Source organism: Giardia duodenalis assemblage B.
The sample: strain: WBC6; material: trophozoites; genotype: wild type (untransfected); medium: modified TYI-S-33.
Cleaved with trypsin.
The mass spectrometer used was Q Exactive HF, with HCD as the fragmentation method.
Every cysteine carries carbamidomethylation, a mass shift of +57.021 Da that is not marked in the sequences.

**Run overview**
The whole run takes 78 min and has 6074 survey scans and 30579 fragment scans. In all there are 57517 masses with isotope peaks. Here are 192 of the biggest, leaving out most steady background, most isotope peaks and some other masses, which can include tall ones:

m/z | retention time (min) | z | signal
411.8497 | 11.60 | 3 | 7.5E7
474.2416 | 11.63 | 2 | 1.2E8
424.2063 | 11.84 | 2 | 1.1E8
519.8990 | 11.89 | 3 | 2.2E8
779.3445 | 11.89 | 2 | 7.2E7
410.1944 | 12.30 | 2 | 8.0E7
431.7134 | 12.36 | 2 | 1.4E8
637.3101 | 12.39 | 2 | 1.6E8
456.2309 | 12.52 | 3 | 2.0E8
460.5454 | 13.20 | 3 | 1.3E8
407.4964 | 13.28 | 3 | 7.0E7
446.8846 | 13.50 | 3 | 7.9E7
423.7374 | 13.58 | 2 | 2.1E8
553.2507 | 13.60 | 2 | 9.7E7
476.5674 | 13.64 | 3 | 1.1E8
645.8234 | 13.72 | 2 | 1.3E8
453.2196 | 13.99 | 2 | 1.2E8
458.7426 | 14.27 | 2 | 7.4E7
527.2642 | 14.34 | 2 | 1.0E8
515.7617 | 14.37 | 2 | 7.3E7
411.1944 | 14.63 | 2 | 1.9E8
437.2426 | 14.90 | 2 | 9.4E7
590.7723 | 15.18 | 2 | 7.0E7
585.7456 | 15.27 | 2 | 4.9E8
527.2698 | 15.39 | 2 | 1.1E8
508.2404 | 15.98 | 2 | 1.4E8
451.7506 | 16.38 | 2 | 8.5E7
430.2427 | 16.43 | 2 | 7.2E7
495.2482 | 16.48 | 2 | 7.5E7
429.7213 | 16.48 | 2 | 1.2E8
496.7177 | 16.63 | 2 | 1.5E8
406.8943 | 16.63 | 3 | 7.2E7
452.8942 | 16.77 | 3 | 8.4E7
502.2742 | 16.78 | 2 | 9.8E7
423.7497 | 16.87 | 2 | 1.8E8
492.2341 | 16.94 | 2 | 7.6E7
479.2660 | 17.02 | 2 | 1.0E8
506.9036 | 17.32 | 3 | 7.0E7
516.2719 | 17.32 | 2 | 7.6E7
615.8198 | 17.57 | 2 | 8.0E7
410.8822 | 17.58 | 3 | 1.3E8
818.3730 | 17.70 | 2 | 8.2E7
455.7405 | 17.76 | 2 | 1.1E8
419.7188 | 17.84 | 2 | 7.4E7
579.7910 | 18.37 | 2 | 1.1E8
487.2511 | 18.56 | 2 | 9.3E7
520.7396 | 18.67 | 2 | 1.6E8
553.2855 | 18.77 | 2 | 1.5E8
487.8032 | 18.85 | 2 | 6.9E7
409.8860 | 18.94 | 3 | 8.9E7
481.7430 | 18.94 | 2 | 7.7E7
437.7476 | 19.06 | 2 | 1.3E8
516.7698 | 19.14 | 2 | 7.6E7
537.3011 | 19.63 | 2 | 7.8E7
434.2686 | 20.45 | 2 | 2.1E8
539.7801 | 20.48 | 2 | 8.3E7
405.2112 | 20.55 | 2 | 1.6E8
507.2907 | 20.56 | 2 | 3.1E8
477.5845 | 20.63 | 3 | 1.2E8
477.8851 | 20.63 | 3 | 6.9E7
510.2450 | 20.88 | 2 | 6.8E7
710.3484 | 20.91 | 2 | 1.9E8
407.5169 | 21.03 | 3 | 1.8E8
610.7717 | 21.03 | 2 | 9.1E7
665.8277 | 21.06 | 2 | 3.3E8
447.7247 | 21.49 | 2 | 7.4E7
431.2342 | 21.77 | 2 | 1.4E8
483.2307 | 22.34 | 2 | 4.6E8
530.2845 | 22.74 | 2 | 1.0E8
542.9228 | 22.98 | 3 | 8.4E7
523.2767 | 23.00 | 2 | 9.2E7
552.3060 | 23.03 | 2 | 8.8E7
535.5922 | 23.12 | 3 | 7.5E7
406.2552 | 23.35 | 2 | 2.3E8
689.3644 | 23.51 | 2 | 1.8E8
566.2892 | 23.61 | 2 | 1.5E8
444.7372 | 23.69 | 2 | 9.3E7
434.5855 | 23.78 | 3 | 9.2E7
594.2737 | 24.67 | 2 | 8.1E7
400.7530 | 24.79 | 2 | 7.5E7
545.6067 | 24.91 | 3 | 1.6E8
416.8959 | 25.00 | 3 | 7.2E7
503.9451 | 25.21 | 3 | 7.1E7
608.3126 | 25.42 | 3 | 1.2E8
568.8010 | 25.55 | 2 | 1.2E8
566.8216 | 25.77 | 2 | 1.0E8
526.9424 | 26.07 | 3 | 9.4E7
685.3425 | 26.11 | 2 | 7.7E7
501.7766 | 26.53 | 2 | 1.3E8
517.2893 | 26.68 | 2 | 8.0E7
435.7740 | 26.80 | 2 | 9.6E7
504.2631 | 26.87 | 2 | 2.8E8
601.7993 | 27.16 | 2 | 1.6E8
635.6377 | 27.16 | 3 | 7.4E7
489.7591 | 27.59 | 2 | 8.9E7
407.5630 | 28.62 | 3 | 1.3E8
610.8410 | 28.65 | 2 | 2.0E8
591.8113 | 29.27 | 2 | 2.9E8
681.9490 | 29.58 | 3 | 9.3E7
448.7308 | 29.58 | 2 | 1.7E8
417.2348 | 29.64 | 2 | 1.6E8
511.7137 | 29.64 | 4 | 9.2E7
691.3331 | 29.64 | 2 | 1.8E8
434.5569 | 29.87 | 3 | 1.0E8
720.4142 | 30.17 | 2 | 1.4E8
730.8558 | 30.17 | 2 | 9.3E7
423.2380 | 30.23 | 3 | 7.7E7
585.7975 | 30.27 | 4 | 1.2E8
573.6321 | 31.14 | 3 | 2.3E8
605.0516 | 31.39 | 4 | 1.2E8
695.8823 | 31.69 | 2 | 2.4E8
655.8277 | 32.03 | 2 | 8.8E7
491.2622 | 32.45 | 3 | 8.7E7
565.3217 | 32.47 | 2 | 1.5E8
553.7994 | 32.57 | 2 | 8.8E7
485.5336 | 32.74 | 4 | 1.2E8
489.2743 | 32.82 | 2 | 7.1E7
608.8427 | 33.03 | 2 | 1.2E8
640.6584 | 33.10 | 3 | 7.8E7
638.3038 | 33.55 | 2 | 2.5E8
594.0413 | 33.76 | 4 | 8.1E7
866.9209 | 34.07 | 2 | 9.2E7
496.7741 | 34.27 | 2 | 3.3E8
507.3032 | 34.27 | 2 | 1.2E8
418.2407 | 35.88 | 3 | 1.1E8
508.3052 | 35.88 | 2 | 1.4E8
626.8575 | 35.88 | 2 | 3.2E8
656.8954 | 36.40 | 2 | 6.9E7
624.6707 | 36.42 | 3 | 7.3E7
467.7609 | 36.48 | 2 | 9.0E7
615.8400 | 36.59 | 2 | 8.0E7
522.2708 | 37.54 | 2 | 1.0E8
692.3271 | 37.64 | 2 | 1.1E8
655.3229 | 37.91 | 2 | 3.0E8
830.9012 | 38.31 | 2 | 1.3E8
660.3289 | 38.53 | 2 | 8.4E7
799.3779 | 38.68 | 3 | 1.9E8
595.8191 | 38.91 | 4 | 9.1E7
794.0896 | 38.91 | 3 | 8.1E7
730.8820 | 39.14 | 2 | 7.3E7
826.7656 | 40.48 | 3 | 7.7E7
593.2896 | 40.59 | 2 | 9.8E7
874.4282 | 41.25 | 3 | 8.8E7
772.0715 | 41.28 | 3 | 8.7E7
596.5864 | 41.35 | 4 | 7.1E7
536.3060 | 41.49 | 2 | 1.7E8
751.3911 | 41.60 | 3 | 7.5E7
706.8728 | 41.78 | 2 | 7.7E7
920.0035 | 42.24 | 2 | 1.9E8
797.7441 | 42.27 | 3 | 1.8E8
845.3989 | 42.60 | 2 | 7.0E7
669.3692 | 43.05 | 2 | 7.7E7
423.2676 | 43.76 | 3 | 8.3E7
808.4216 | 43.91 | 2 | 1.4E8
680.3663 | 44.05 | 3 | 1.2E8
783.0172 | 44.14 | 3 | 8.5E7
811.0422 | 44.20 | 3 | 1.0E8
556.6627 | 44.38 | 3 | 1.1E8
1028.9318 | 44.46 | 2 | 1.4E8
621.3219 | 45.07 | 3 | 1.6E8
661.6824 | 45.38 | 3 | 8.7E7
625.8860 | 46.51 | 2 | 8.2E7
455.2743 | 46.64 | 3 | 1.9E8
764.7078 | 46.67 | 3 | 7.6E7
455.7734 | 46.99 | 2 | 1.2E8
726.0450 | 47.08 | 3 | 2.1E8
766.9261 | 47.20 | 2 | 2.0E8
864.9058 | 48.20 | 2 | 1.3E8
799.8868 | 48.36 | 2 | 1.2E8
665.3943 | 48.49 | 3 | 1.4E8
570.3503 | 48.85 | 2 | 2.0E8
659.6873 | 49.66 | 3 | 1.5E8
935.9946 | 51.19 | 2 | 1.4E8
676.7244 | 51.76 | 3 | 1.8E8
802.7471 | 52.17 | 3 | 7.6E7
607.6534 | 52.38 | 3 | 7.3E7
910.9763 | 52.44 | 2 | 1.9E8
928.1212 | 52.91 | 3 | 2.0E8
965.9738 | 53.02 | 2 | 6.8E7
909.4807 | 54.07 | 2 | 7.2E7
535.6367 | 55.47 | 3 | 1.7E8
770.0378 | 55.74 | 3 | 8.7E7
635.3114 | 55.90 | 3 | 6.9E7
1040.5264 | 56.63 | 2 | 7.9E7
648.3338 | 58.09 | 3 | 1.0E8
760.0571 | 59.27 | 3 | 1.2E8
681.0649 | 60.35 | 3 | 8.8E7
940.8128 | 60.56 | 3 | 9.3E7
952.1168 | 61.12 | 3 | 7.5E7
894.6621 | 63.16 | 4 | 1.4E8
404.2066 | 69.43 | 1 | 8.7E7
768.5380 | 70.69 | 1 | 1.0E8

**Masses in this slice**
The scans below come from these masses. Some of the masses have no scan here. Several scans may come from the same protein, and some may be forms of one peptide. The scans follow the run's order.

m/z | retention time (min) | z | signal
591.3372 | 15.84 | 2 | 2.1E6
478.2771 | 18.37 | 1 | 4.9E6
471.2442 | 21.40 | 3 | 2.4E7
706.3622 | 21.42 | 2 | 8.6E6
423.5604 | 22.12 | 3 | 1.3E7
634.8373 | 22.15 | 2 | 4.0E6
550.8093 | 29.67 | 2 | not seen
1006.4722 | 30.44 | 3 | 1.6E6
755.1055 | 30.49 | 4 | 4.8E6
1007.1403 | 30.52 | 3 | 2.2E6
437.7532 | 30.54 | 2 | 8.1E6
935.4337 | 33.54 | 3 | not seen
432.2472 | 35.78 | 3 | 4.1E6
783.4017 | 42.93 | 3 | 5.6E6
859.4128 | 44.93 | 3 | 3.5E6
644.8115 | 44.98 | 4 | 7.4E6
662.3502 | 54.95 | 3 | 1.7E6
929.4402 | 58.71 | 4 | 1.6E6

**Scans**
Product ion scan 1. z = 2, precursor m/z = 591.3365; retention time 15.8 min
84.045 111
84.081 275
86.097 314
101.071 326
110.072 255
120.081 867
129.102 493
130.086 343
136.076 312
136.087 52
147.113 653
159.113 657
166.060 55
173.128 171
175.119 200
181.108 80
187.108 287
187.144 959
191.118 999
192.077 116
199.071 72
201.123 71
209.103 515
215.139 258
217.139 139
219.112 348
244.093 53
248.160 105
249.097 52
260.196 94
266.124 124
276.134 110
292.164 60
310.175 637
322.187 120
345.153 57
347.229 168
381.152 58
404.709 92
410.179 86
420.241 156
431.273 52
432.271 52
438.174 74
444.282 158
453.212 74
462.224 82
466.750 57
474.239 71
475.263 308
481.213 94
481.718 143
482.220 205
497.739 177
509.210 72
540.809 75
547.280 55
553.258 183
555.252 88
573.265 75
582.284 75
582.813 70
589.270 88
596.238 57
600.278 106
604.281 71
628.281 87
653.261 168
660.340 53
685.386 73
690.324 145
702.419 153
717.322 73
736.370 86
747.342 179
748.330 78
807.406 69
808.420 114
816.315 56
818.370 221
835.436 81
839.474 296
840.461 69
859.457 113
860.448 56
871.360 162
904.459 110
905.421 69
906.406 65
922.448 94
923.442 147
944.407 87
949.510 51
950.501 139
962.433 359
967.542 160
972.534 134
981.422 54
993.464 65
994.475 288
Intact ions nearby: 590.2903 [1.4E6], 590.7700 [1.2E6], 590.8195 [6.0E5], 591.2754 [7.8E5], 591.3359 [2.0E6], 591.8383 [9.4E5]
Assigned peaks:
mz,ion
147.113,y1 +K
260.196,y2 +I
347.229,y3 +S
702.419,y6 +QQV
839.474,y7 +H
420.241,y7^2
967.542,y8 +Q
540.809,y9^2 +I
215.139,b2 +TI
736.370,b6
835.436,b7 +V
129.102,y1-H2O
130.086,y1-NH3
685.386,y6-NH3
949.510,y8-H2O
950.501,y8-NH3
475.263,y8-H2O^2
904.459,b8-H2O
187.144,a2
582.813,precursor-NH3^2
84.045,imm. Q-NH3
84.081,imm. K-NH3
86.097,imm. L/I
101.071,imm. Q
110.072,imm. H
Candidate: TIQHQQVSIK (0.99)
Protein: Threonine dehydratase lateral transfer candidate (QR46_0980, A0A132NZ77)
Likely co-fragmented peptide: AFGSAGHAGDYK (2+), giving b2 219.112, b3 276.134, y2 310.175, y5 553.258, b7 628.281, y6 690.324, y7 747.342, y10 962.433

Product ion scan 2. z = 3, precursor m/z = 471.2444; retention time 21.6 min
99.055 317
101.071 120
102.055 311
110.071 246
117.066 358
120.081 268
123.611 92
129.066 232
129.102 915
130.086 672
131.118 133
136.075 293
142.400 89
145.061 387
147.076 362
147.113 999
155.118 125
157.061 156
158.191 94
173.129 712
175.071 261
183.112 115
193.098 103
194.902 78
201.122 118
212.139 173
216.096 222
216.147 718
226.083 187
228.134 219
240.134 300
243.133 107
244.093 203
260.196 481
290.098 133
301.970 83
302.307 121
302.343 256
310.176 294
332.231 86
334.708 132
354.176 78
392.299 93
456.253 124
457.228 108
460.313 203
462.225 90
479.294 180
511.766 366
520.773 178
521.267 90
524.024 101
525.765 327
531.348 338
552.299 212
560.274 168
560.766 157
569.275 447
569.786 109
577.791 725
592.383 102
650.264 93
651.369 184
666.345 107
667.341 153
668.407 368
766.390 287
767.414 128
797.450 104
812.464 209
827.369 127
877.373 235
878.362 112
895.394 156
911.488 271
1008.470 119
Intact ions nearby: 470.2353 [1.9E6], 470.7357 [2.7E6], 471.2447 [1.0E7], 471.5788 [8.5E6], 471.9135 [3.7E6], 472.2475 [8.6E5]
Assigned peaks:
mz,ion
147.113,y1 +K
260.196,y2 +L
460.313,y4 +SI
531.348,y5 +A
668.407,y6 +H
334.708,y6^2
797.450,y7 +E
911.488,y8 +N
456.253,y8^2
520.773,y9^2 +E
577.791,y10^2 +N
145.061,b2 +GS
129.102,y1-H2O
130.086,y1-NH3
511.766,y9-H2O^2
569.275,y10-NH3^2
240.134,b3-H2O
354.176,b4-H2O
117.066,a2
102.055,imm. E
110.071,imm. H
Candidate: GSLNENEHASILK (0.99)

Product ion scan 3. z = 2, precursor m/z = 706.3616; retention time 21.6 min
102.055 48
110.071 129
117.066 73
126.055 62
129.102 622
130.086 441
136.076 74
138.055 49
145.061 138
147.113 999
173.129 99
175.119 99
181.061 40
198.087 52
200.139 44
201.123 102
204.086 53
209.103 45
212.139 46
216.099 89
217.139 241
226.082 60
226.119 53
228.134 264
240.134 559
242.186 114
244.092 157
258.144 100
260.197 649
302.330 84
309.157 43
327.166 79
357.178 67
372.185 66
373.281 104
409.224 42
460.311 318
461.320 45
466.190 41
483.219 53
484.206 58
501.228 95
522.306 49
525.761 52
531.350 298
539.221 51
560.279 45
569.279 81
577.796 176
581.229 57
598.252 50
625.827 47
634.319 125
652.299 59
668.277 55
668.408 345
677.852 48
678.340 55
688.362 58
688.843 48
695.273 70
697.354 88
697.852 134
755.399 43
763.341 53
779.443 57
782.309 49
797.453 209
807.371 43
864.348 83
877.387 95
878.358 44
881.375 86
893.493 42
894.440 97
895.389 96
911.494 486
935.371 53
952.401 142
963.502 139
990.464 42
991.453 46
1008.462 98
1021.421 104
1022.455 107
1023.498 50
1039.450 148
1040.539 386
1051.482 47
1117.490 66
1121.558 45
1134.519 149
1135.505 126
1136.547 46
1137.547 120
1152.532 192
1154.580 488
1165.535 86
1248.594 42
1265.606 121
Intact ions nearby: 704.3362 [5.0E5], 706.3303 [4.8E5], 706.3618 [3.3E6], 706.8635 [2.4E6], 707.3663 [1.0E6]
The same neutral mass as scan 2, in a different charge state and at about the same time. Recurring here: that scan's y1, y2, y4, y5, y6, y7, y8 and y10^2.
Assigned peaks:
mz,ion
147.113,y1 +K
260.197,y2 +L
373.281,y3 +I
460.311,y4 +S
531.350,y5 +A
668.408,y6 +H
797.453,y7 +E
911.494,y8 +N
1040.539,y9 +E
1154.580,y10 +N
577.796,y10^2
677.852,y12^2 +SL
145.061,b2 +GS
258.144,b3 +L
372.185,b4 +N
501.228,b5 +E
881.375,b8 +NEH
952.401,b9 +A
1039.450,b10 +S
1152.532,b11 +I
1265.606,b12 +L
129.102,y1-H2O
130.086,y1-NH3
242.186,y2-H2O
779.443,y7-H2O
893.493,y8-H2O
1137.547,y10-NH3
569.279,y10-NH3^2
625.827,y11-NH3^2
240.134,b3-H2O
483.219,b5-H2O
484.206,b5-NH3
598.252,b6-NH3
864.348,b8-NH3
1134.519,b11-H2O
1135.505,b11-NH3
1248.594,b12-NH3
117.066,a2
697.354,precursor-H2O^2
697.852,precursor-NH3^2
173.129,SL-CO internal
200.139,LN-CO internal
201.123,SL internal
209.103,HA internal
216.099,NE-CO internal
226.082,NE-H2O internal
228.134,LN internal
244.092,NE internal
357.178,LNE internal
102.055,imm. E
110.071,imm. H
Candidate: GSLNENEHASILK (0.99)

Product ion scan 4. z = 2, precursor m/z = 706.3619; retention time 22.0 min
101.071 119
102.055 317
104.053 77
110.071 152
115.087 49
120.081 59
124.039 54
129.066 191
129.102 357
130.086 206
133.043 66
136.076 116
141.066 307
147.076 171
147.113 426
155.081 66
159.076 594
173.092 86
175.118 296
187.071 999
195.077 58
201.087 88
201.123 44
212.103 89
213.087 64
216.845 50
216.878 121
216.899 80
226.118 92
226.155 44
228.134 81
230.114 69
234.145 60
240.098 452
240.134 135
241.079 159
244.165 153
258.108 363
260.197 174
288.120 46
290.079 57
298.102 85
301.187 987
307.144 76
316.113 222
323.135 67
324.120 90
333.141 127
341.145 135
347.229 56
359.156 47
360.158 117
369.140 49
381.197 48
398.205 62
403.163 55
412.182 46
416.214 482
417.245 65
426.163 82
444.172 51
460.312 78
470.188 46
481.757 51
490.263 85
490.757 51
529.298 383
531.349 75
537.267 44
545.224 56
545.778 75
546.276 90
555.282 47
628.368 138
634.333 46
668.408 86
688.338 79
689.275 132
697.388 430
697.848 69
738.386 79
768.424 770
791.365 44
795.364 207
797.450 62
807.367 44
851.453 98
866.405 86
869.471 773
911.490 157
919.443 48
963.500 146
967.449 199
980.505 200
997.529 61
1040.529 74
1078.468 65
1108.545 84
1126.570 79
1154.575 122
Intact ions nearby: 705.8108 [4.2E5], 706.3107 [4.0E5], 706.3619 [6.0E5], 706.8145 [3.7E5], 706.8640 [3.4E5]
The same precursor as scan 3 and at about the same time. Recurring here: scan 3's y2, y4, y5, y6, y7, y8, y9 and y10.
Assigned peaks:
mz,ion
147.113,y1 +K
260.197,y2 +L
460.312,y4 +SI
531.349,y5 +A
668.408,y6 +H
797.450,y7 +E
911.490,y8 +N
1040.529,y9 +E
1154.575,y10 +N
634.333,y11^2 +L
129.102,y1-H2O
130.086,y1-NH3
240.134,b3-H2O
697.848,precursor-NH3^2
102.055,imm. E
110.071,imm. H
Candidate: GSLNENEHASILK (0.90)

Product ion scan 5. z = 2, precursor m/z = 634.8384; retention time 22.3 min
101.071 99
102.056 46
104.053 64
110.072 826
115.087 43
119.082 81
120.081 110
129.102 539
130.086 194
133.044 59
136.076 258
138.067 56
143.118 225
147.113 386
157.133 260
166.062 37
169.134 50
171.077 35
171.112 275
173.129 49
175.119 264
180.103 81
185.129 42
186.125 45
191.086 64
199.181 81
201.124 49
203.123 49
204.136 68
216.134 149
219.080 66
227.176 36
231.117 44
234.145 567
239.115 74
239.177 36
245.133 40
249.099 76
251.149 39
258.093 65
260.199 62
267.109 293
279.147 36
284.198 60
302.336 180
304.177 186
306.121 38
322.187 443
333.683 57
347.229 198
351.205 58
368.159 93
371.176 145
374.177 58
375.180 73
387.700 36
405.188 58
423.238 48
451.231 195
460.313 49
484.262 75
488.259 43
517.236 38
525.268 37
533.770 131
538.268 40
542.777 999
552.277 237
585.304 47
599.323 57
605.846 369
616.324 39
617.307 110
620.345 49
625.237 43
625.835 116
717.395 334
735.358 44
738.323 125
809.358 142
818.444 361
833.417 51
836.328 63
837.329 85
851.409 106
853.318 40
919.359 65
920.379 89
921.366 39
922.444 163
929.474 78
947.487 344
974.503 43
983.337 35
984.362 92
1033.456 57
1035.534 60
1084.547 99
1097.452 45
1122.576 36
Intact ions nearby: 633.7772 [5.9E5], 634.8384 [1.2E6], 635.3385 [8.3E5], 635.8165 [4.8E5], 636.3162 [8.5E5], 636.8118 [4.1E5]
Assigned peaks:
mz,ion
147.113,y1 +K
234.145,y2 +S
347.229,y3 +I
460.313,y4 +I
620.345,y5 +C
717.395,y6 +P
818.444,y7 +T
947.487,y8 +E
1084.547,y9 +H
542.777,y9^2
599.323,y10^2 +I
185.129,b2 +AI
322.187,b3 +H
451.231,b4 +E
552.277,b5 +T
809.358,b7 +PC
405.188,b7^2
922.444,b8 +I
1035.534,b9 +I
129.102,y1-H2O
130.086,y1-NH3
216.134,y2-H2O
929.474,y8-H2O
533.770,y9-H2O^2
304.177,b3-H2O
157.133,a2
423.238,a4
625.835,precursor-H2O^2
173.129,IS-CO internal
199.181,II-CO internal
201.124,IS internal
227.176,II internal
239.115,HE-CO internal
249.099,HE-H2O internal
251.149,IH internal
258.093,PC internal
267.109,HE internal
368.159,HET internal
371.176,PCI internal
484.262,PCII internal
102.056,imm. E
110.072,imm. H
133.044,imm. C(cam)
Candidate: AIHETPCIISK (0.99)
Protein: Threonine dehydratase lateral transfer candidate (QR46_0980, A0A132NZ77)

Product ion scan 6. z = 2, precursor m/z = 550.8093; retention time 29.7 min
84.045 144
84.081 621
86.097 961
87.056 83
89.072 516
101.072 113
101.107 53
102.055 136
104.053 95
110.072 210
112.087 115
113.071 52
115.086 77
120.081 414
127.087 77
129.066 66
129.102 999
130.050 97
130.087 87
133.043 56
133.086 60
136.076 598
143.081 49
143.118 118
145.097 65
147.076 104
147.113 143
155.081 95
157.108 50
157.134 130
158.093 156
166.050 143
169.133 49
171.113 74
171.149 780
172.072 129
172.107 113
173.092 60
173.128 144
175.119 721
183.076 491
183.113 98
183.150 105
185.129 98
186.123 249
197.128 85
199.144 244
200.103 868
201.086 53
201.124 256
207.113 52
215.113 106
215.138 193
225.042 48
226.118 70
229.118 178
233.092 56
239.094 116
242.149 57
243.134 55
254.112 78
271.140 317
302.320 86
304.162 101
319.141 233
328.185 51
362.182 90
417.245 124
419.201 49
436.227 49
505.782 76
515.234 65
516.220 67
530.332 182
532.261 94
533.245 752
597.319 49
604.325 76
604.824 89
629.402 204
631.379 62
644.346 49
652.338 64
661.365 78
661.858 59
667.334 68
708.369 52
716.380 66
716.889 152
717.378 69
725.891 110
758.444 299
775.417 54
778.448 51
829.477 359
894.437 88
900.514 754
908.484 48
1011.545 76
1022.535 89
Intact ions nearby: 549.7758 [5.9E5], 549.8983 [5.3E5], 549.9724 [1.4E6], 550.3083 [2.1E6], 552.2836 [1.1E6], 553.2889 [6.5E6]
Assigned peaks:
mz,ion
175.119,y1 +R
304.162,y2 +E
417.245,y3 +L
530.332,y4 +L
629.402,y5 +V
758.444,y6 +E
829.477,y7 +A
900.514,y8 +A
200.103,b2 +AQ
271.140,b3 +A
157.108,y1-H2O
158.093,y1-NH3
1011.545,y9-NH3
505.782,y9-H2O^2
183.076,b2-NH3
254.112,b3-NH3
778.448,b8-H2O
908.484,b9-NH3
172.107,a2
84.045,imm. E-H2O
86.097,imm. L/I
101.072,imm. Q
102.055,imm. E
112.087,imm. R-NH3
Candidate: AQAAEVLLER picked at isotope +1 (0.99)

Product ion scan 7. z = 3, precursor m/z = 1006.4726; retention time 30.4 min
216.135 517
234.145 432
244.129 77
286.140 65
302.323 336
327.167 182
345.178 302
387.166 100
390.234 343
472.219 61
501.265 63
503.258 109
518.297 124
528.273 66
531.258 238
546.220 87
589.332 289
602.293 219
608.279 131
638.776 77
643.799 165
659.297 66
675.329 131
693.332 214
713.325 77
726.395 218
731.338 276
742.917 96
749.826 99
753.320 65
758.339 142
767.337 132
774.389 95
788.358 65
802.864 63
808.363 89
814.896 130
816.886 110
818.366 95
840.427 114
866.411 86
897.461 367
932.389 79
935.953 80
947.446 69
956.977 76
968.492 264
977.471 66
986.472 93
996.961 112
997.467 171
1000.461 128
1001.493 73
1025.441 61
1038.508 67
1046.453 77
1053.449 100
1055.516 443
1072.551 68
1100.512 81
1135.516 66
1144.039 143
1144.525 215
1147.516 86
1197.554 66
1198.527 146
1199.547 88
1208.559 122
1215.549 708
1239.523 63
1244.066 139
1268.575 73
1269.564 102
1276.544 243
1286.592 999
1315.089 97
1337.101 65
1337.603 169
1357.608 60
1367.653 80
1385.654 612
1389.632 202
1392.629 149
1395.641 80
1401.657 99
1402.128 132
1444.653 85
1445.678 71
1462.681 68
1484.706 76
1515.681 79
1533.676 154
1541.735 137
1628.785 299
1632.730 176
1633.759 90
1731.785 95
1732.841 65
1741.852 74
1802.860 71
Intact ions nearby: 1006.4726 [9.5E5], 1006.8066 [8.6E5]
Assigned peaks:
mz,ion
234.145,y2 +SK
390.234,y4 +GV
518.297,y5 +Q
589.332,y6 +A
726.395,y7 +H
840.427,y8 +N
897.461,y9 +G
968.492,y10 +A
1055.516,y11 +S
528.273,y11^2
1215.549,y12 +C
608.279,y12^2
1286.592,y13 +A
643.799,y13^2
1385.654,y14 +V
693.332,y14^2
1484.706,y15 +V
1541.735,y16 +G
1628.785,y17 +S
814.896,y17^2
1741.852,y18 +I
935.953,y19^2 +E
986.472,y20^2 +T
1100.512,y22^2 +NN
1144.039,y23^2 +S
1208.559,y24^2 +E
1244.066,y25^2 +A
1337.101,y26^2 +W
1401.657,y27^2 +E
216.135,b2 +SK
345.178,b3 +E
531.258,b4 +W
602.293,b5 +A
731.338,b6 +E
818.366,b7 +S
1046.453,b9 +NN
1147.516,b10 +T
1276.544,b11 +E
638.776,b11^2
1389.632,b12 +I
1533.676,b14 +SG
767.337,b14^2
1632.730,b15 +V
816.886,b15^2
1731.785,b16 +V
866.411,b16^2
1802.860,b17 +A
1392.629,b27^2
501.265,y5-NH3
1038.508,y11-NH3
1197.554,y12-H2O
1198.527,y12-NH3
1268.575,y13-H2O
1269.564,y13-NH3
1367.653,y14-H2O
977.471,y20-H2O^2
1135.516,y23-NH3^2
1199.547,y24-H2O^2
327.167,b3-H2O
713.325,b6-H2O
1515.681,b14-H2O
758.339,b14-H2O^2
808.363,b15-NH3^2
503.258,a4
1000.461,precursor-H2O^3
244.129,SGV internal
387.166,EWA internal
1337.603,y26^2 isotope
Candidate: SKEWAESNNTEISGVVACSAGNHAQGVSK (0.99)
Protein: Threonine dehydratase lateral transfer candidate (QR46_0980, A0A132NZ77)

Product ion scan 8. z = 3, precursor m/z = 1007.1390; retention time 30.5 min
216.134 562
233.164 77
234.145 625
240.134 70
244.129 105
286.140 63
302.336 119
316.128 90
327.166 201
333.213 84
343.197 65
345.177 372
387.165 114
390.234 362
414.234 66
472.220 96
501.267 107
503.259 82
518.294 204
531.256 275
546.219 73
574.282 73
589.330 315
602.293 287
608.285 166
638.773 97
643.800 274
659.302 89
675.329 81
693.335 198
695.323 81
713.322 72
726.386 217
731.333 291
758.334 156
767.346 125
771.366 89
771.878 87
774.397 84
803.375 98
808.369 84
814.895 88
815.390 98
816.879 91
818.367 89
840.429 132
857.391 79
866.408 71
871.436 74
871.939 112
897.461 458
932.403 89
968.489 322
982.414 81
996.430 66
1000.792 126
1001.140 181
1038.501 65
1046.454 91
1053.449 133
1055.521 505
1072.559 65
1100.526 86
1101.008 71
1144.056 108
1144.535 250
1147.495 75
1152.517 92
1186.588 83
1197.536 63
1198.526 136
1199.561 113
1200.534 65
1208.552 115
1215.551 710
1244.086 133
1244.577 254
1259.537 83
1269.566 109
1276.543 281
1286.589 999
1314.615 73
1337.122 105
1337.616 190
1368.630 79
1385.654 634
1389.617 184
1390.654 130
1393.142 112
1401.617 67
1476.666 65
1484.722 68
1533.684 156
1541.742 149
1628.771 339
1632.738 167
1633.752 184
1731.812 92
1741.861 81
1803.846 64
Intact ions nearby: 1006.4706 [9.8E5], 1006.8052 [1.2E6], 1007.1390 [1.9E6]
Assigned peaks:
mz,ion
234.145,y2 +SK
333.213,y3 +V
390.234,y4 +G
518.294,y5 +Q
589.330,y6 +A
726.386,y7 +H
840.429,y8 +N
897.461,y9 +G
968.489,y10 +A
1055.521,y11 +S
1215.551,y12 +C
608.285,y12^2
1286.589,y13 +A
643.800,y13^2
1385.654,y14 +V
693.335,y14^2
1484.722,y15 +V
1541.742,y16 +G
771.366,y16^2
1628.771,y17 +S
814.895,y17^2
1741.861,y18 +I
871.436,y18^2
1100.526,y22^2
1144.056,y23^2 +S
1208.552,y24^2 +E
1244.086,y25^2 +A
1337.122,y26^2 +W
1401.617,y27^2 +E
216.134,b2 +SK
345.177,b3 +E
531.256,b4 +W
602.293,b5 +A
731.333,b6 +E
818.367,b7 +S
932.403,b8 +N
1046.454,b9 +N
1147.495,b10 +T
1276.543,b11 +E
638.773,b11^2
1389.617,b12 +I
695.323,b12^2
1476.666,b13 +S
1533.684,b14 +G
767.346,b14^2
1632.738,b15 +V
816.879,b15^2
1731.812,b16 +V
866.408,b16^2
501.267,y5-NH3
1038.501,y11-NH3
1197.536,y12-H2O
1198.526,y12-NH3
1269.566,y13-NH3
1368.630,y14-NH3
1199.561,y24-H2O^2
1393.142,y27-NH3^2
327.166,b3-H2O
713.322,b6-H2O
1259.537,b11-NH3
758.334,b14-H2O^2
808.369,b15-NH3^2
503.259,a4
1000.792,precursor-NH3^3
244.129,SGV internal
316.128,EW internal
343.197,SGVV internal
387.165,EWA internal
815.390,y17^2 isotope
871.939,y18^2 isotope
1337.616,y26^2 isotope
1633.752,b15 isotope
Candidate: SKEWAESNNTEISGVVACSAGNHAQGVSK picked at isotope +2 (0.99)
Protein: Threonine dehydratase lateral transfer candidate (QR46_0980, A0A132NZ77)

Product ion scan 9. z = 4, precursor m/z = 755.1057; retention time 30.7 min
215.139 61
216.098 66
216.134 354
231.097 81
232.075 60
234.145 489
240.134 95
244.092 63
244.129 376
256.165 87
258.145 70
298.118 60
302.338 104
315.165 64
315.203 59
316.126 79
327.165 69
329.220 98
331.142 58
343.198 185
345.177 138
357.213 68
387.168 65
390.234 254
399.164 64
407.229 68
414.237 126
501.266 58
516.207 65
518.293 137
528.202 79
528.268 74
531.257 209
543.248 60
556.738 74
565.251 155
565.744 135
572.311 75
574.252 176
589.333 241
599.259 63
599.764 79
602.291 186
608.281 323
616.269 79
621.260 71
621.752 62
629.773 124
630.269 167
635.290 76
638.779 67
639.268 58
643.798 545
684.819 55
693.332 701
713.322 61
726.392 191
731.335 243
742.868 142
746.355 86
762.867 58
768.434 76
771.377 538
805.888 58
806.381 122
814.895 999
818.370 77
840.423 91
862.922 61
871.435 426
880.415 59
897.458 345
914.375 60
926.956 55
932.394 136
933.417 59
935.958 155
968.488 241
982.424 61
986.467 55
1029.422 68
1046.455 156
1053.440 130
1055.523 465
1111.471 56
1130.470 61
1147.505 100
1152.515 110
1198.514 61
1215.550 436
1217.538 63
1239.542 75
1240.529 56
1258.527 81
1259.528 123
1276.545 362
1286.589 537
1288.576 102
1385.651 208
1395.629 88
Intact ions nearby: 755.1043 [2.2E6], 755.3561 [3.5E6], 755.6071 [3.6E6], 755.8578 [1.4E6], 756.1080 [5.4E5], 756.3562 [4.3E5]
The same neutral mass as scan 7, in a different charge state and at about the same time. Shared peaks include that scan's y12, y12^2, y13, y13^2, y14, y14^2, y17^2 and y19^2.
Assigned peaks:
mz,ion
234.145,y2 +SK
390.234,y4 +GV
518.293,y5 +Q
589.333,y6 +A
726.392,y7 +H
840.423,y8 +N
897.458,y9 +G
968.488,y10 +A
1055.523,y11 +S
528.268,y11^2
1215.550,y12 +C
608.281,y12^2
1286.589,y13 +A
643.798,y13^2
1385.651,y14 +V
693.332,y14^2
742.868,y15^2 +V
771.377,y16^2 +G
814.895,y17^2 +S
871.435,y18^2 +I
935.958,y19^2 +E
216.134,b2 +SK
345.177,b3 +E
531.257,b4 +W
602.291,b5 +A
731.335,b6 +E
818.370,b7 +S
1046.455,b9 +NN
1147.505,b10 +T
574.252,b10^2
1276.545,b11 +E
638.779,b11^2
315.203,y3-H2O
501.266,y5-NH3
599.764,y12-NH3^2
635.290,y13-NH3^2
684.819,y14-NH3^2
762.867,y16-NH3^2
805.888,y17-H2O^2
806.381,y17-NH3^2
862.922,y18-NH3^2
926.956,y19-H2O^2
327.165,b3-H2O
713.322,b6-H2O
1029.422,b9-NH3
1130.470,b10-NH3
565.251,b10-H2O^2
565.744,b10-NH3^2
1258.527,b11-H2O
1259.528,b11-NH3
629.773,b11-H2O^2
630.269,b11-NH3^2
216.098,NT internal
231.097,TE internal
232.075,AC internal
240.134,KE-H2O internal
244.129,SGV internal
256.165,GVV internal
258.145,KE internal
298.118,EW-H2O internal
316.126,EW internal
331.142,VAC internal
343.198,SGVV internal
357.213,ISGV internal
387.168,EWA internal
516.207,EWAE internal
Candidate: SKEWAESNNTEISGVVACSAGNHAQGVSK (0.99)
Protein: Threonine dehydratase lateral transfer candidate (QR46_0980, A0A132NZ77)

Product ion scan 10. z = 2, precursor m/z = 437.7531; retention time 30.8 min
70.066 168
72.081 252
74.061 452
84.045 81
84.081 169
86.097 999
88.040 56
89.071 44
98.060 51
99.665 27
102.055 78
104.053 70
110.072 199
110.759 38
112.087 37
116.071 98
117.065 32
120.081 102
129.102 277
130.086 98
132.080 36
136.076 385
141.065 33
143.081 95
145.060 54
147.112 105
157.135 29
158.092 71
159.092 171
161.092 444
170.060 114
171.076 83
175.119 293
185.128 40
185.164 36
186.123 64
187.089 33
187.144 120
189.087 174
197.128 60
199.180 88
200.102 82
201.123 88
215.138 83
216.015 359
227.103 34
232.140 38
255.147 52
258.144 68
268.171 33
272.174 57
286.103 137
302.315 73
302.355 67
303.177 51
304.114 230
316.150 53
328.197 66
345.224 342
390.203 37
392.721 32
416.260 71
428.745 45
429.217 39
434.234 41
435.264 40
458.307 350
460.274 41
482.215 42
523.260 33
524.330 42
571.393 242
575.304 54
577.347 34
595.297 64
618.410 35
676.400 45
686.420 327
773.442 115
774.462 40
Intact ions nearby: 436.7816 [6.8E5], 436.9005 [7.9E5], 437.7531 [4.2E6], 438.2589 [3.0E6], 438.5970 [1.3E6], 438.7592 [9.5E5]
Assigned peaks:
mz,ion
175.119,y1 +R
345.224,y3 +GI
458.307,y4 +L
571.393,y5 +L
686.420,y6 +D
189.087,b2 +TS
304.114,b3 +D
158.092,y1-NH3
328.197,y3-NH3
171.076,b2-H2O
286.103,b3-H2O
74.061,a1
161.092,a2
428.745,precursor-H2O^2
316.150,SDL internal
86.097,imm. L/I
88.040,imm. D
112.087,imm. R-NH3
Candidate: TSDLLGIR (0.99)
Protein: Threonine dehydratase lateral transfer candidate (QR46_0980, A0A132NZ77)

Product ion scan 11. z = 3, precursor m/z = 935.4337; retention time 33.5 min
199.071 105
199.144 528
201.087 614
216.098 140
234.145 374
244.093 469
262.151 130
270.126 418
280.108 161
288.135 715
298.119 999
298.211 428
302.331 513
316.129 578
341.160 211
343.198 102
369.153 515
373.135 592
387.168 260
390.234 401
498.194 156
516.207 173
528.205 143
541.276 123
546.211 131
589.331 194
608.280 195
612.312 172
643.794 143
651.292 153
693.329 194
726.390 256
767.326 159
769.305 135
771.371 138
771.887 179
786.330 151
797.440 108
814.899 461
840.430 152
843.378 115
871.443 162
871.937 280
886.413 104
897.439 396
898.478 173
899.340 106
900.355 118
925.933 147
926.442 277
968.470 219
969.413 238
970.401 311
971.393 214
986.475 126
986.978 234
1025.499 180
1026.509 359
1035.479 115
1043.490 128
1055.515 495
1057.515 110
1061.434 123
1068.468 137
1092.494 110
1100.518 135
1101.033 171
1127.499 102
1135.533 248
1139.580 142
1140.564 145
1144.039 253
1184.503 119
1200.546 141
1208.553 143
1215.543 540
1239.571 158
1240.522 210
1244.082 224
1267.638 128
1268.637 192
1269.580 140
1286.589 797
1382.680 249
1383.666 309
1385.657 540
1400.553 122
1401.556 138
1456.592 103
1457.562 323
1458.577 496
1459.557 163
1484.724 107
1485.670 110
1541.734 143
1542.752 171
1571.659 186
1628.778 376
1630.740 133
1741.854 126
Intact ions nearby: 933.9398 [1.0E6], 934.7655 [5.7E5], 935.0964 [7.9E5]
Assigned peaks:
mz,ion
234.145,y2 +SK
390.234,y4 +GV
589.331,y6 +AQ
726.390,y7 +H
840.430,y8 +N
897.439,y9 +G
1055.515,y11 +SA
1215.543,y12 +C
608.280,y12^2
1286.589,y13 +A
643.794,y13^2
1385.657,y14 +V
693.329,y14^2
1484.724,y15 +V
1541.734,y16 +G
771.371,y16^2
1628.778,y17 +S
814.899,y17^2
1741.854,y18 +I
871.443,y18^2
986.475,y20^2 +TE
1043.490,y21^2 +N
1100.518,y22^2 +N
1144.039,y23^2 +S
1208.553,y24^2 +E
1244.082,y25^2 +A
316.129,b2 +EW
387.168,b3 +A
516.207,b4 +E
1061.434,b9
1269.580,y13-NH3
1135.533,y23-NH3^2
298.119,b2-H2O
369.153,b3-H2O
498.194,b4-H2O
288.135,a2
199.144,VV internal
201.087,AE internal
216.098,NT internal
343.198,SGVV internal
871.937,y18^2 isotope
986.978,y20^2 isotope
Candidate: EWAESNNTEISGVVACSAGNHAQGVSK picked at isotope +2 (0.99)
Protein: Threonine dehydratase lateral transfer candidate (QR46_0980, A0A132NZ77)

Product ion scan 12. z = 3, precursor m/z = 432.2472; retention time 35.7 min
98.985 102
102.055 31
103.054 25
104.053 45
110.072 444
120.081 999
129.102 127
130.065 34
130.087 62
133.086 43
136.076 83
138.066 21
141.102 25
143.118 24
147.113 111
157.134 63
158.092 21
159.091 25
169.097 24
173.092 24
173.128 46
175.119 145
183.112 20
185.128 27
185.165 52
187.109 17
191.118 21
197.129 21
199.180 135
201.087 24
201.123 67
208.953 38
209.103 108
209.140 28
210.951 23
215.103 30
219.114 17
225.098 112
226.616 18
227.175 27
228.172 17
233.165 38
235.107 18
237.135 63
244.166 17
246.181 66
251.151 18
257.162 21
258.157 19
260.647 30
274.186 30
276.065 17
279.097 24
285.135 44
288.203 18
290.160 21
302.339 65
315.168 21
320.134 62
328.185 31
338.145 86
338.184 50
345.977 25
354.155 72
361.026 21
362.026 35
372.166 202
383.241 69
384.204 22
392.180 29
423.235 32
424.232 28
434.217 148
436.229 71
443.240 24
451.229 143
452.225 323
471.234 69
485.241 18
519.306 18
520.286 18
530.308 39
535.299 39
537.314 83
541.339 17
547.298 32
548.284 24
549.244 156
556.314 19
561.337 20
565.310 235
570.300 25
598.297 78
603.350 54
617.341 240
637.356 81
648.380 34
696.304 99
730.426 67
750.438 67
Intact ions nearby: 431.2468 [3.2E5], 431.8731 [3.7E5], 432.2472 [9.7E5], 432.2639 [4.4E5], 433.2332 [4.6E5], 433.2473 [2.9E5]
Assigned peaks:
mz,ion
147.113,y1 +K
246.181,y2 +V
383.241,y3 +H
530.308,y4 +F
617.341,y5 +S
730.426,y6 +L
225.098,b2 +HS
338.184,b3 +I
452.225,b4 +N
226.616,b4^2
565.310,b5 +I
129.102,y1-H2O
130.087,y1-NH3
228.172,y2-H2O
434.217,b4-H2O
547.298,b5-H2O
548.284,b5-NH3
424.232,a4
537.314,a5
173.128,SI-CO internal
183.112,SI-H2O internal
199.180,IL-CO internal
201.123,SI internal
209.140,HV-CO internal
227.175,IL internal
235.107,SF internal
237.135,HV internal
285.135,FH internal
315.168,SIN internal
354.155,SFH-H2O internal
372.166,SFH internal
384.204,FHV internal
471.234,SFHV internal
110.072,imm. H
120.081,imm. F
Candidate: HSINILSFHVK (0.99)
Protein: Threonine dehydratase lateral transfer candidate (QR46_0980, A0A132NZ77)

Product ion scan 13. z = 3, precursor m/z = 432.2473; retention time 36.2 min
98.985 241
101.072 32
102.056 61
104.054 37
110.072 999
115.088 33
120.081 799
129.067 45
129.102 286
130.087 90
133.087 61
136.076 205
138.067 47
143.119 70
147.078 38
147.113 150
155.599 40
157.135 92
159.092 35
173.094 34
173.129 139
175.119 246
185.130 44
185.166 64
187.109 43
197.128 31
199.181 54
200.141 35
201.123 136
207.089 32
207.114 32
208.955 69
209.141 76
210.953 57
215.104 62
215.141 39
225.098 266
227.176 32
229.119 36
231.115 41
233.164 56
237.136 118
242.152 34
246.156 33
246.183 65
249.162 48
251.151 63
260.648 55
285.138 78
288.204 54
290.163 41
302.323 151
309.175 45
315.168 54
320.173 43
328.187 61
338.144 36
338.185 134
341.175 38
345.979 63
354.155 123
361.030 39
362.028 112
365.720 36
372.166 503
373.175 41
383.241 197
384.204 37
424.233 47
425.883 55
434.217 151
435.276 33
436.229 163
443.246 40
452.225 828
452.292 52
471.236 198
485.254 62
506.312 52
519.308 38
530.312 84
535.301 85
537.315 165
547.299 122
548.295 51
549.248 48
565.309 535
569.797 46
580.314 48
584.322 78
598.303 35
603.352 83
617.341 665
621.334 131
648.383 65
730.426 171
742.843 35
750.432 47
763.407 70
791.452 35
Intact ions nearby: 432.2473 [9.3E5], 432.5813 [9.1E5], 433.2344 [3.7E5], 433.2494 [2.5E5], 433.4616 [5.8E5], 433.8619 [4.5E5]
Same precursor as scan 12 and at about the same time. Shared peaks include that scan's b4, b5, y1, y2, y3, y4, y5 and y6.
Assigned peaks:
mz,ion
147.113,y1 +K
246.183,y2 +V
383.241,y3 +H
530.312,y4 +F
617.341,y5 +S
309.175,y5^2
730.426,y6 +L
365.720,y6^2
225.098,b2 +HS
338.185,b3 +I
452.225,b4 +N
565.309,b5 +I
129.102,y1-H2O
130.087,y1-NH3
207.089,b2-H2O
320.173,b3-H2O
434.217,b4-H2O
547.299,b5-H2O
424.233,a4
537.315,a5
173.129,SI-CO internal
199.181,IL-CO internal
201.123,SI internal
209.141,HV-CO internal
227.176,IL internal
237.136,HV internal
285.138,FH internal
315.168,SIN internal
354.155,SFH-H2O internal
372.166,SFH internal
384.204,FHV internal
471.236,SFHV internal
485.254,LSFH internal
110.072,imm. H
120.081,imm. F
Candidate: HSINILSFHVK (0.99)
Protein: Threonine dehydratase lateral transfer candidate (QR46_0980, A0A132NZ77)

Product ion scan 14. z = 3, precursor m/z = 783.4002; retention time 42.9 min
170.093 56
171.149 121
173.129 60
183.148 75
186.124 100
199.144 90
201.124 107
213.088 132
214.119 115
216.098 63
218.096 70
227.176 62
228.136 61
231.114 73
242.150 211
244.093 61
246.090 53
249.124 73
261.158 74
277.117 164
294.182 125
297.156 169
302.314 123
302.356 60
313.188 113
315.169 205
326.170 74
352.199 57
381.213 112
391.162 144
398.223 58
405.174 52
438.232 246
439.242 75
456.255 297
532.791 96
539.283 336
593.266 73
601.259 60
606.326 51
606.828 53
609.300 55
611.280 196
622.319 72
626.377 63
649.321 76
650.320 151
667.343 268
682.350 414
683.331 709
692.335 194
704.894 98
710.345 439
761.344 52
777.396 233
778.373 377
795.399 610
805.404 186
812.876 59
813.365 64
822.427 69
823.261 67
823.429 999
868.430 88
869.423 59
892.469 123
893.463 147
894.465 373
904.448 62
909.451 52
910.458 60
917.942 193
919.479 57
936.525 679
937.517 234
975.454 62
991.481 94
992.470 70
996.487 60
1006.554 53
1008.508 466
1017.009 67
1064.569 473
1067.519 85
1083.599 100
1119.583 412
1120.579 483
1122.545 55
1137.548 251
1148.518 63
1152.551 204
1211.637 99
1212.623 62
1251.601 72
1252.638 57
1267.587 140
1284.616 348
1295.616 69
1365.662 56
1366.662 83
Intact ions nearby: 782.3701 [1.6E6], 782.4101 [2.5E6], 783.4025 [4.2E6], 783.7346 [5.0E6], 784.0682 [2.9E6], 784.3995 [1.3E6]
Assigned peaks:
mz,ion
294.182,y2 +FK
381.213,y3 +S
438.232,y4 +G
539.283,y5 +T
667.343,y6 +Q
795.399,y7 +Q
894.465,y8 +V
1008.508,y9 +N
1137.548,y10 +E
1284.616,y11 +F
611.280,b6
710.345,b7 +V
823.429,b8 +I
936.525,b9 +L
1064.569,b10 +Q
532.791,b10^2
1211.637,b11 +F
606.326,b11^2
777.396,b14^2 +ENV
649.321,y6-H2O
650.320,y6-NH3
778.373,y7-NH3
991.481,y9-NH3
1267.587,y11-NH3
593.266,b6-H2O
692.335,b7-H2O
682.350,a7
173.129,TV-CO internal
186.124,NV-CO internal
201.124,TV internal
214.119,NV internal
216.098,EN-CO internal
227.176,IL internal
228.136,VQ internal
242.150,LQ internal
244.093,EN internal
249.124,FE-CO internal
277.117,FE internal
391.162,FEN internal
405.174,QFE internal
606.828,b11^2 isotope
Candidate: TGVDHTVILQFENVQQTGSFK (0.99)
Protein: Threonine dehydratase lateral transfer candidate (QR46_0980, A0A132NZ77)

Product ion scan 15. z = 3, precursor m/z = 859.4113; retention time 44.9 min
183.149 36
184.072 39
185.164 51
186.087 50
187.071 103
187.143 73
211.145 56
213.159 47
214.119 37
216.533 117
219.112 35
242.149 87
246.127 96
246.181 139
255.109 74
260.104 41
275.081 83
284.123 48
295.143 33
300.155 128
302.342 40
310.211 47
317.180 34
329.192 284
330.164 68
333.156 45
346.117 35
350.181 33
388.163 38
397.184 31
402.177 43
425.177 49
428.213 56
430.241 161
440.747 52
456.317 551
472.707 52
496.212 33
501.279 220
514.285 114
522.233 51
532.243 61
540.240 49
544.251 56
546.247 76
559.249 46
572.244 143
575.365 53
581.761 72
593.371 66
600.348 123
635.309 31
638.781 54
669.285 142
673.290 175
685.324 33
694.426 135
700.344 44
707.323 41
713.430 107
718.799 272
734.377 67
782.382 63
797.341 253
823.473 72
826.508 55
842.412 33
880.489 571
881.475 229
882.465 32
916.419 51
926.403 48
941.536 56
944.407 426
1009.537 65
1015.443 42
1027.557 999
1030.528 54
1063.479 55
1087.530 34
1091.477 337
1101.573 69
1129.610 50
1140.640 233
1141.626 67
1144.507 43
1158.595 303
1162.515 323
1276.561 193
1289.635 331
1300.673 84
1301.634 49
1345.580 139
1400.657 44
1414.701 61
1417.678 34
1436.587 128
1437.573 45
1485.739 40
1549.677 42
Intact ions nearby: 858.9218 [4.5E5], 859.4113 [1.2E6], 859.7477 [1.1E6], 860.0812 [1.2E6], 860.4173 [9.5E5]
Assigned peaks:
mz,ion
246.181,y2 +VK
456.317,y4 +PI
593.371,y5 +H
694.426,y6 +T
823.473,y7 +E
880.489,y8 +G
440.747,y8^2
1027.557,y9 +F
514.285,y9^2
1140.640,y10 +I
1300.673,y11 +C
1414.701,y12 +N
1485.739,y13 +A
1087.530,y18^2
540.240,b5
669.285,b6 +E
797.341,b7 +Q
944.407,b8 +F
472.707,b8^2
1091.477,b9 +F
546.247,b9^2
1162.515,b10 +A
581.761,b10^2
1276.561,b11 +N
638.781,b11^2
1436.587,b12 +C
718.799,b12^2
1549.677,b13 +I
1009.537,y9-H2O
734.377,y13-H2O^2
284.123,b3-H2O
522.233,b5-H2O
926.403,b8-H2O
1144.507,b10-H2O
916.419,a8
1063.479,a9
183.149,PI-CO internal
185.164,IV-CO internal
186.087,AN internal
211.145,PI internal
213.159,IV internal
219.112,FA internal
275.081,NC internal
295.143,FF internal
310.211,PIV internal
333.156,FAN internal
346.117,ANC internal
388.163,NCI internal
425.177,GETH internal
496.212,THEQ internal
Candidate: DSVTHEQFFANCIFGETHPIVK (0.99)
Protein: Threonine dehydratase lateral transfer candidate (QR46_0980, A0A132NZ77)
Likely co-fragmented peptide: DALQMGCDILVATPGR (2+), giving b2 187.071, b3 300.155, y3 329.192, b4 428.213, y4 430.241, y5 501.279, y6 600.348, y7 713.430, y8 826.508, y9 941.536, y10 1101.573, y11 1158.595, y12 1289.635

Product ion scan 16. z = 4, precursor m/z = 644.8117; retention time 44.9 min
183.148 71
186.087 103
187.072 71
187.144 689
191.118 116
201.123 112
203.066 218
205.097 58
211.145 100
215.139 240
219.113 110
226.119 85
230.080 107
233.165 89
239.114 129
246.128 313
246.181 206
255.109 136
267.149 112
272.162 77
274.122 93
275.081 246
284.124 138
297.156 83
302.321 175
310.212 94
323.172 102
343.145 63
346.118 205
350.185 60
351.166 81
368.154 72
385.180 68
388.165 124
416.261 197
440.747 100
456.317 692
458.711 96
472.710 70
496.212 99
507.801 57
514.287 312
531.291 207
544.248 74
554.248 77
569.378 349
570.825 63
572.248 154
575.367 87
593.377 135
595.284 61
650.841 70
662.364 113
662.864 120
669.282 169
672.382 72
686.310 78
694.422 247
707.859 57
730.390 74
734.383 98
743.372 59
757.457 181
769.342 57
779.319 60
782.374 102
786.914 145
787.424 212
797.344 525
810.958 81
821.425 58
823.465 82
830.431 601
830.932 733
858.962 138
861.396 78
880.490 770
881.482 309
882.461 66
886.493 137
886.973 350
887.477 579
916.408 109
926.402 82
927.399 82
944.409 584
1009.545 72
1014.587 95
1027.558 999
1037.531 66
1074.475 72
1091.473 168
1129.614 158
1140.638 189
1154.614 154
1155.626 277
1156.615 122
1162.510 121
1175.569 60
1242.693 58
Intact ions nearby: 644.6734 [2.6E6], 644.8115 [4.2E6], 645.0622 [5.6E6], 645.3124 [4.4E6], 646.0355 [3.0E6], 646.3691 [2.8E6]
Same neutral mass as scan 15, at another charge and at about the same time. Shared peaks include that scan's y5, y6, y7, y8, y8^2, y9, y9^2 and y10.
Assigned peaks:
mz,ion
246.181,y2 +VK
456.317,y4 +PI
593.377,y5 +H
694.422,y6 +T
823.465,y7 +E
880.490,y8 +G
440.747,y8^2
1027.558,y9 +F
514.287,y9^2
1140.638,y10 +I
570.825,y10^2
650.841,y11^2 +C
707.859,y12^2 +N
743.372,y13^2 +A
203.066,b2 +DS
669.282,b6
797.344,b7 +Q
944.409,b8 +F
472.710,b8^2
1091.473,b9 +F
1162.510,b10 +A
1009.545,y9-H2O
734.383,y13-H2O^2
284.124,b3-H2O
779.319,b7-H2O
926.402,b8-H2O
769.342,a7
310.212,PIV internal
346.118,ANC internal
368.154,THE internal
388.165,NCI internal
496.212,THEQ internal
927.399,b8-H2O isotope
Candidate: DSVTHEQFFANCIFGETHPIVK (0.99)
Protein: Threonine dehydratase lateral transfer candidate (QR46_0980, A0A132NZ77)
Likely co-fragmented peptide: SALSNDTLDKEILDQIR (3+), giving b3 272.162, y3 416.261, y4 531.291, y6 757.457, y7 886.493, y8 1014.587, y9 1129.614

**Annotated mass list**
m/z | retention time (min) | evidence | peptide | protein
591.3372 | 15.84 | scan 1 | TIQHQQVSIK | Threonine dehydratase lateral transfer candidate (A0A132NZ77)
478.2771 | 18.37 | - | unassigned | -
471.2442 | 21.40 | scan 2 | GSLNENEHASILK | -
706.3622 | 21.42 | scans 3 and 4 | GSLNENEHASILK | -
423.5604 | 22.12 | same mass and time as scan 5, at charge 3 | AIHETPCIISK | Threonine dehydratase lateral transfer candidate (A0A132NZ77)
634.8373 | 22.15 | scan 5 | AIHETPCIISK | Threonine dehydratase lateral transfer candidate (A0A132NZ77)
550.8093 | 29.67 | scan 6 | AQAAEVLLER picked at isotope +1 | -
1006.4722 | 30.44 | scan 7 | SKEWAESNNTEISGVVACSAGNHAQGVSK | Threonine dehydratase lateral transfer candidate (A0A132NZ77)
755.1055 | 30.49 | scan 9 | SKEWAESNNTEISGVVACSAGNHAQGVSK | Threonine dehydratase lateral transfer candidate (A0A132NZ77)
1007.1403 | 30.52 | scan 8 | SKEWAESNNTEISGVVACSAGNHAQGVSK picked at isotope +2 | Threonine dehydratase lateral transfer candidate (A0A132NZ77)
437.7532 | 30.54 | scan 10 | TSDLLGIR | Threonine dehydratase lateral transfer candidate (A0A132NZ77)
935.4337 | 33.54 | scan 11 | EWAESNNTEISGVVACSAGNHAQGVSK picked at isotope +2 | Threonine dehydratase lateral transfer candidate (A0A132NZ77)
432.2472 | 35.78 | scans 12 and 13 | HSINILSFHVK | Threonine dehydratase lateral transfer candidate (A0A132NZ77)
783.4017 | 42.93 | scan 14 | TGVDHTVILQFENVQQTGSFK | Threonine dehydratase lateral transfer candidate (A0A132NZ77)
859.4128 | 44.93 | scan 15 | DSVTHEQFFANCIFGETHPIVK | Threonine dehydratase lateral transfer candidate (A0A132NZ77)
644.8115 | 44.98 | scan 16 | DSVTHEQFFANCIFGETHPIVK | Threonine dehydratase lateral transfer candidate (A0A132NZ77)
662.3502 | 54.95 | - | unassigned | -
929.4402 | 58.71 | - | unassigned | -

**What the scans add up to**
- Scans 1, 5, 7, 8, 9, 10, 11, 12, 13, 14, 15 and 16: 8 peptides of Threonine dehydratase lateral transfer candidate (QR46_0980, A0A132NZ77). These scans cover residues 225-246, 399-419, 508-518, 528-548 and 559-595 of its 943 residues.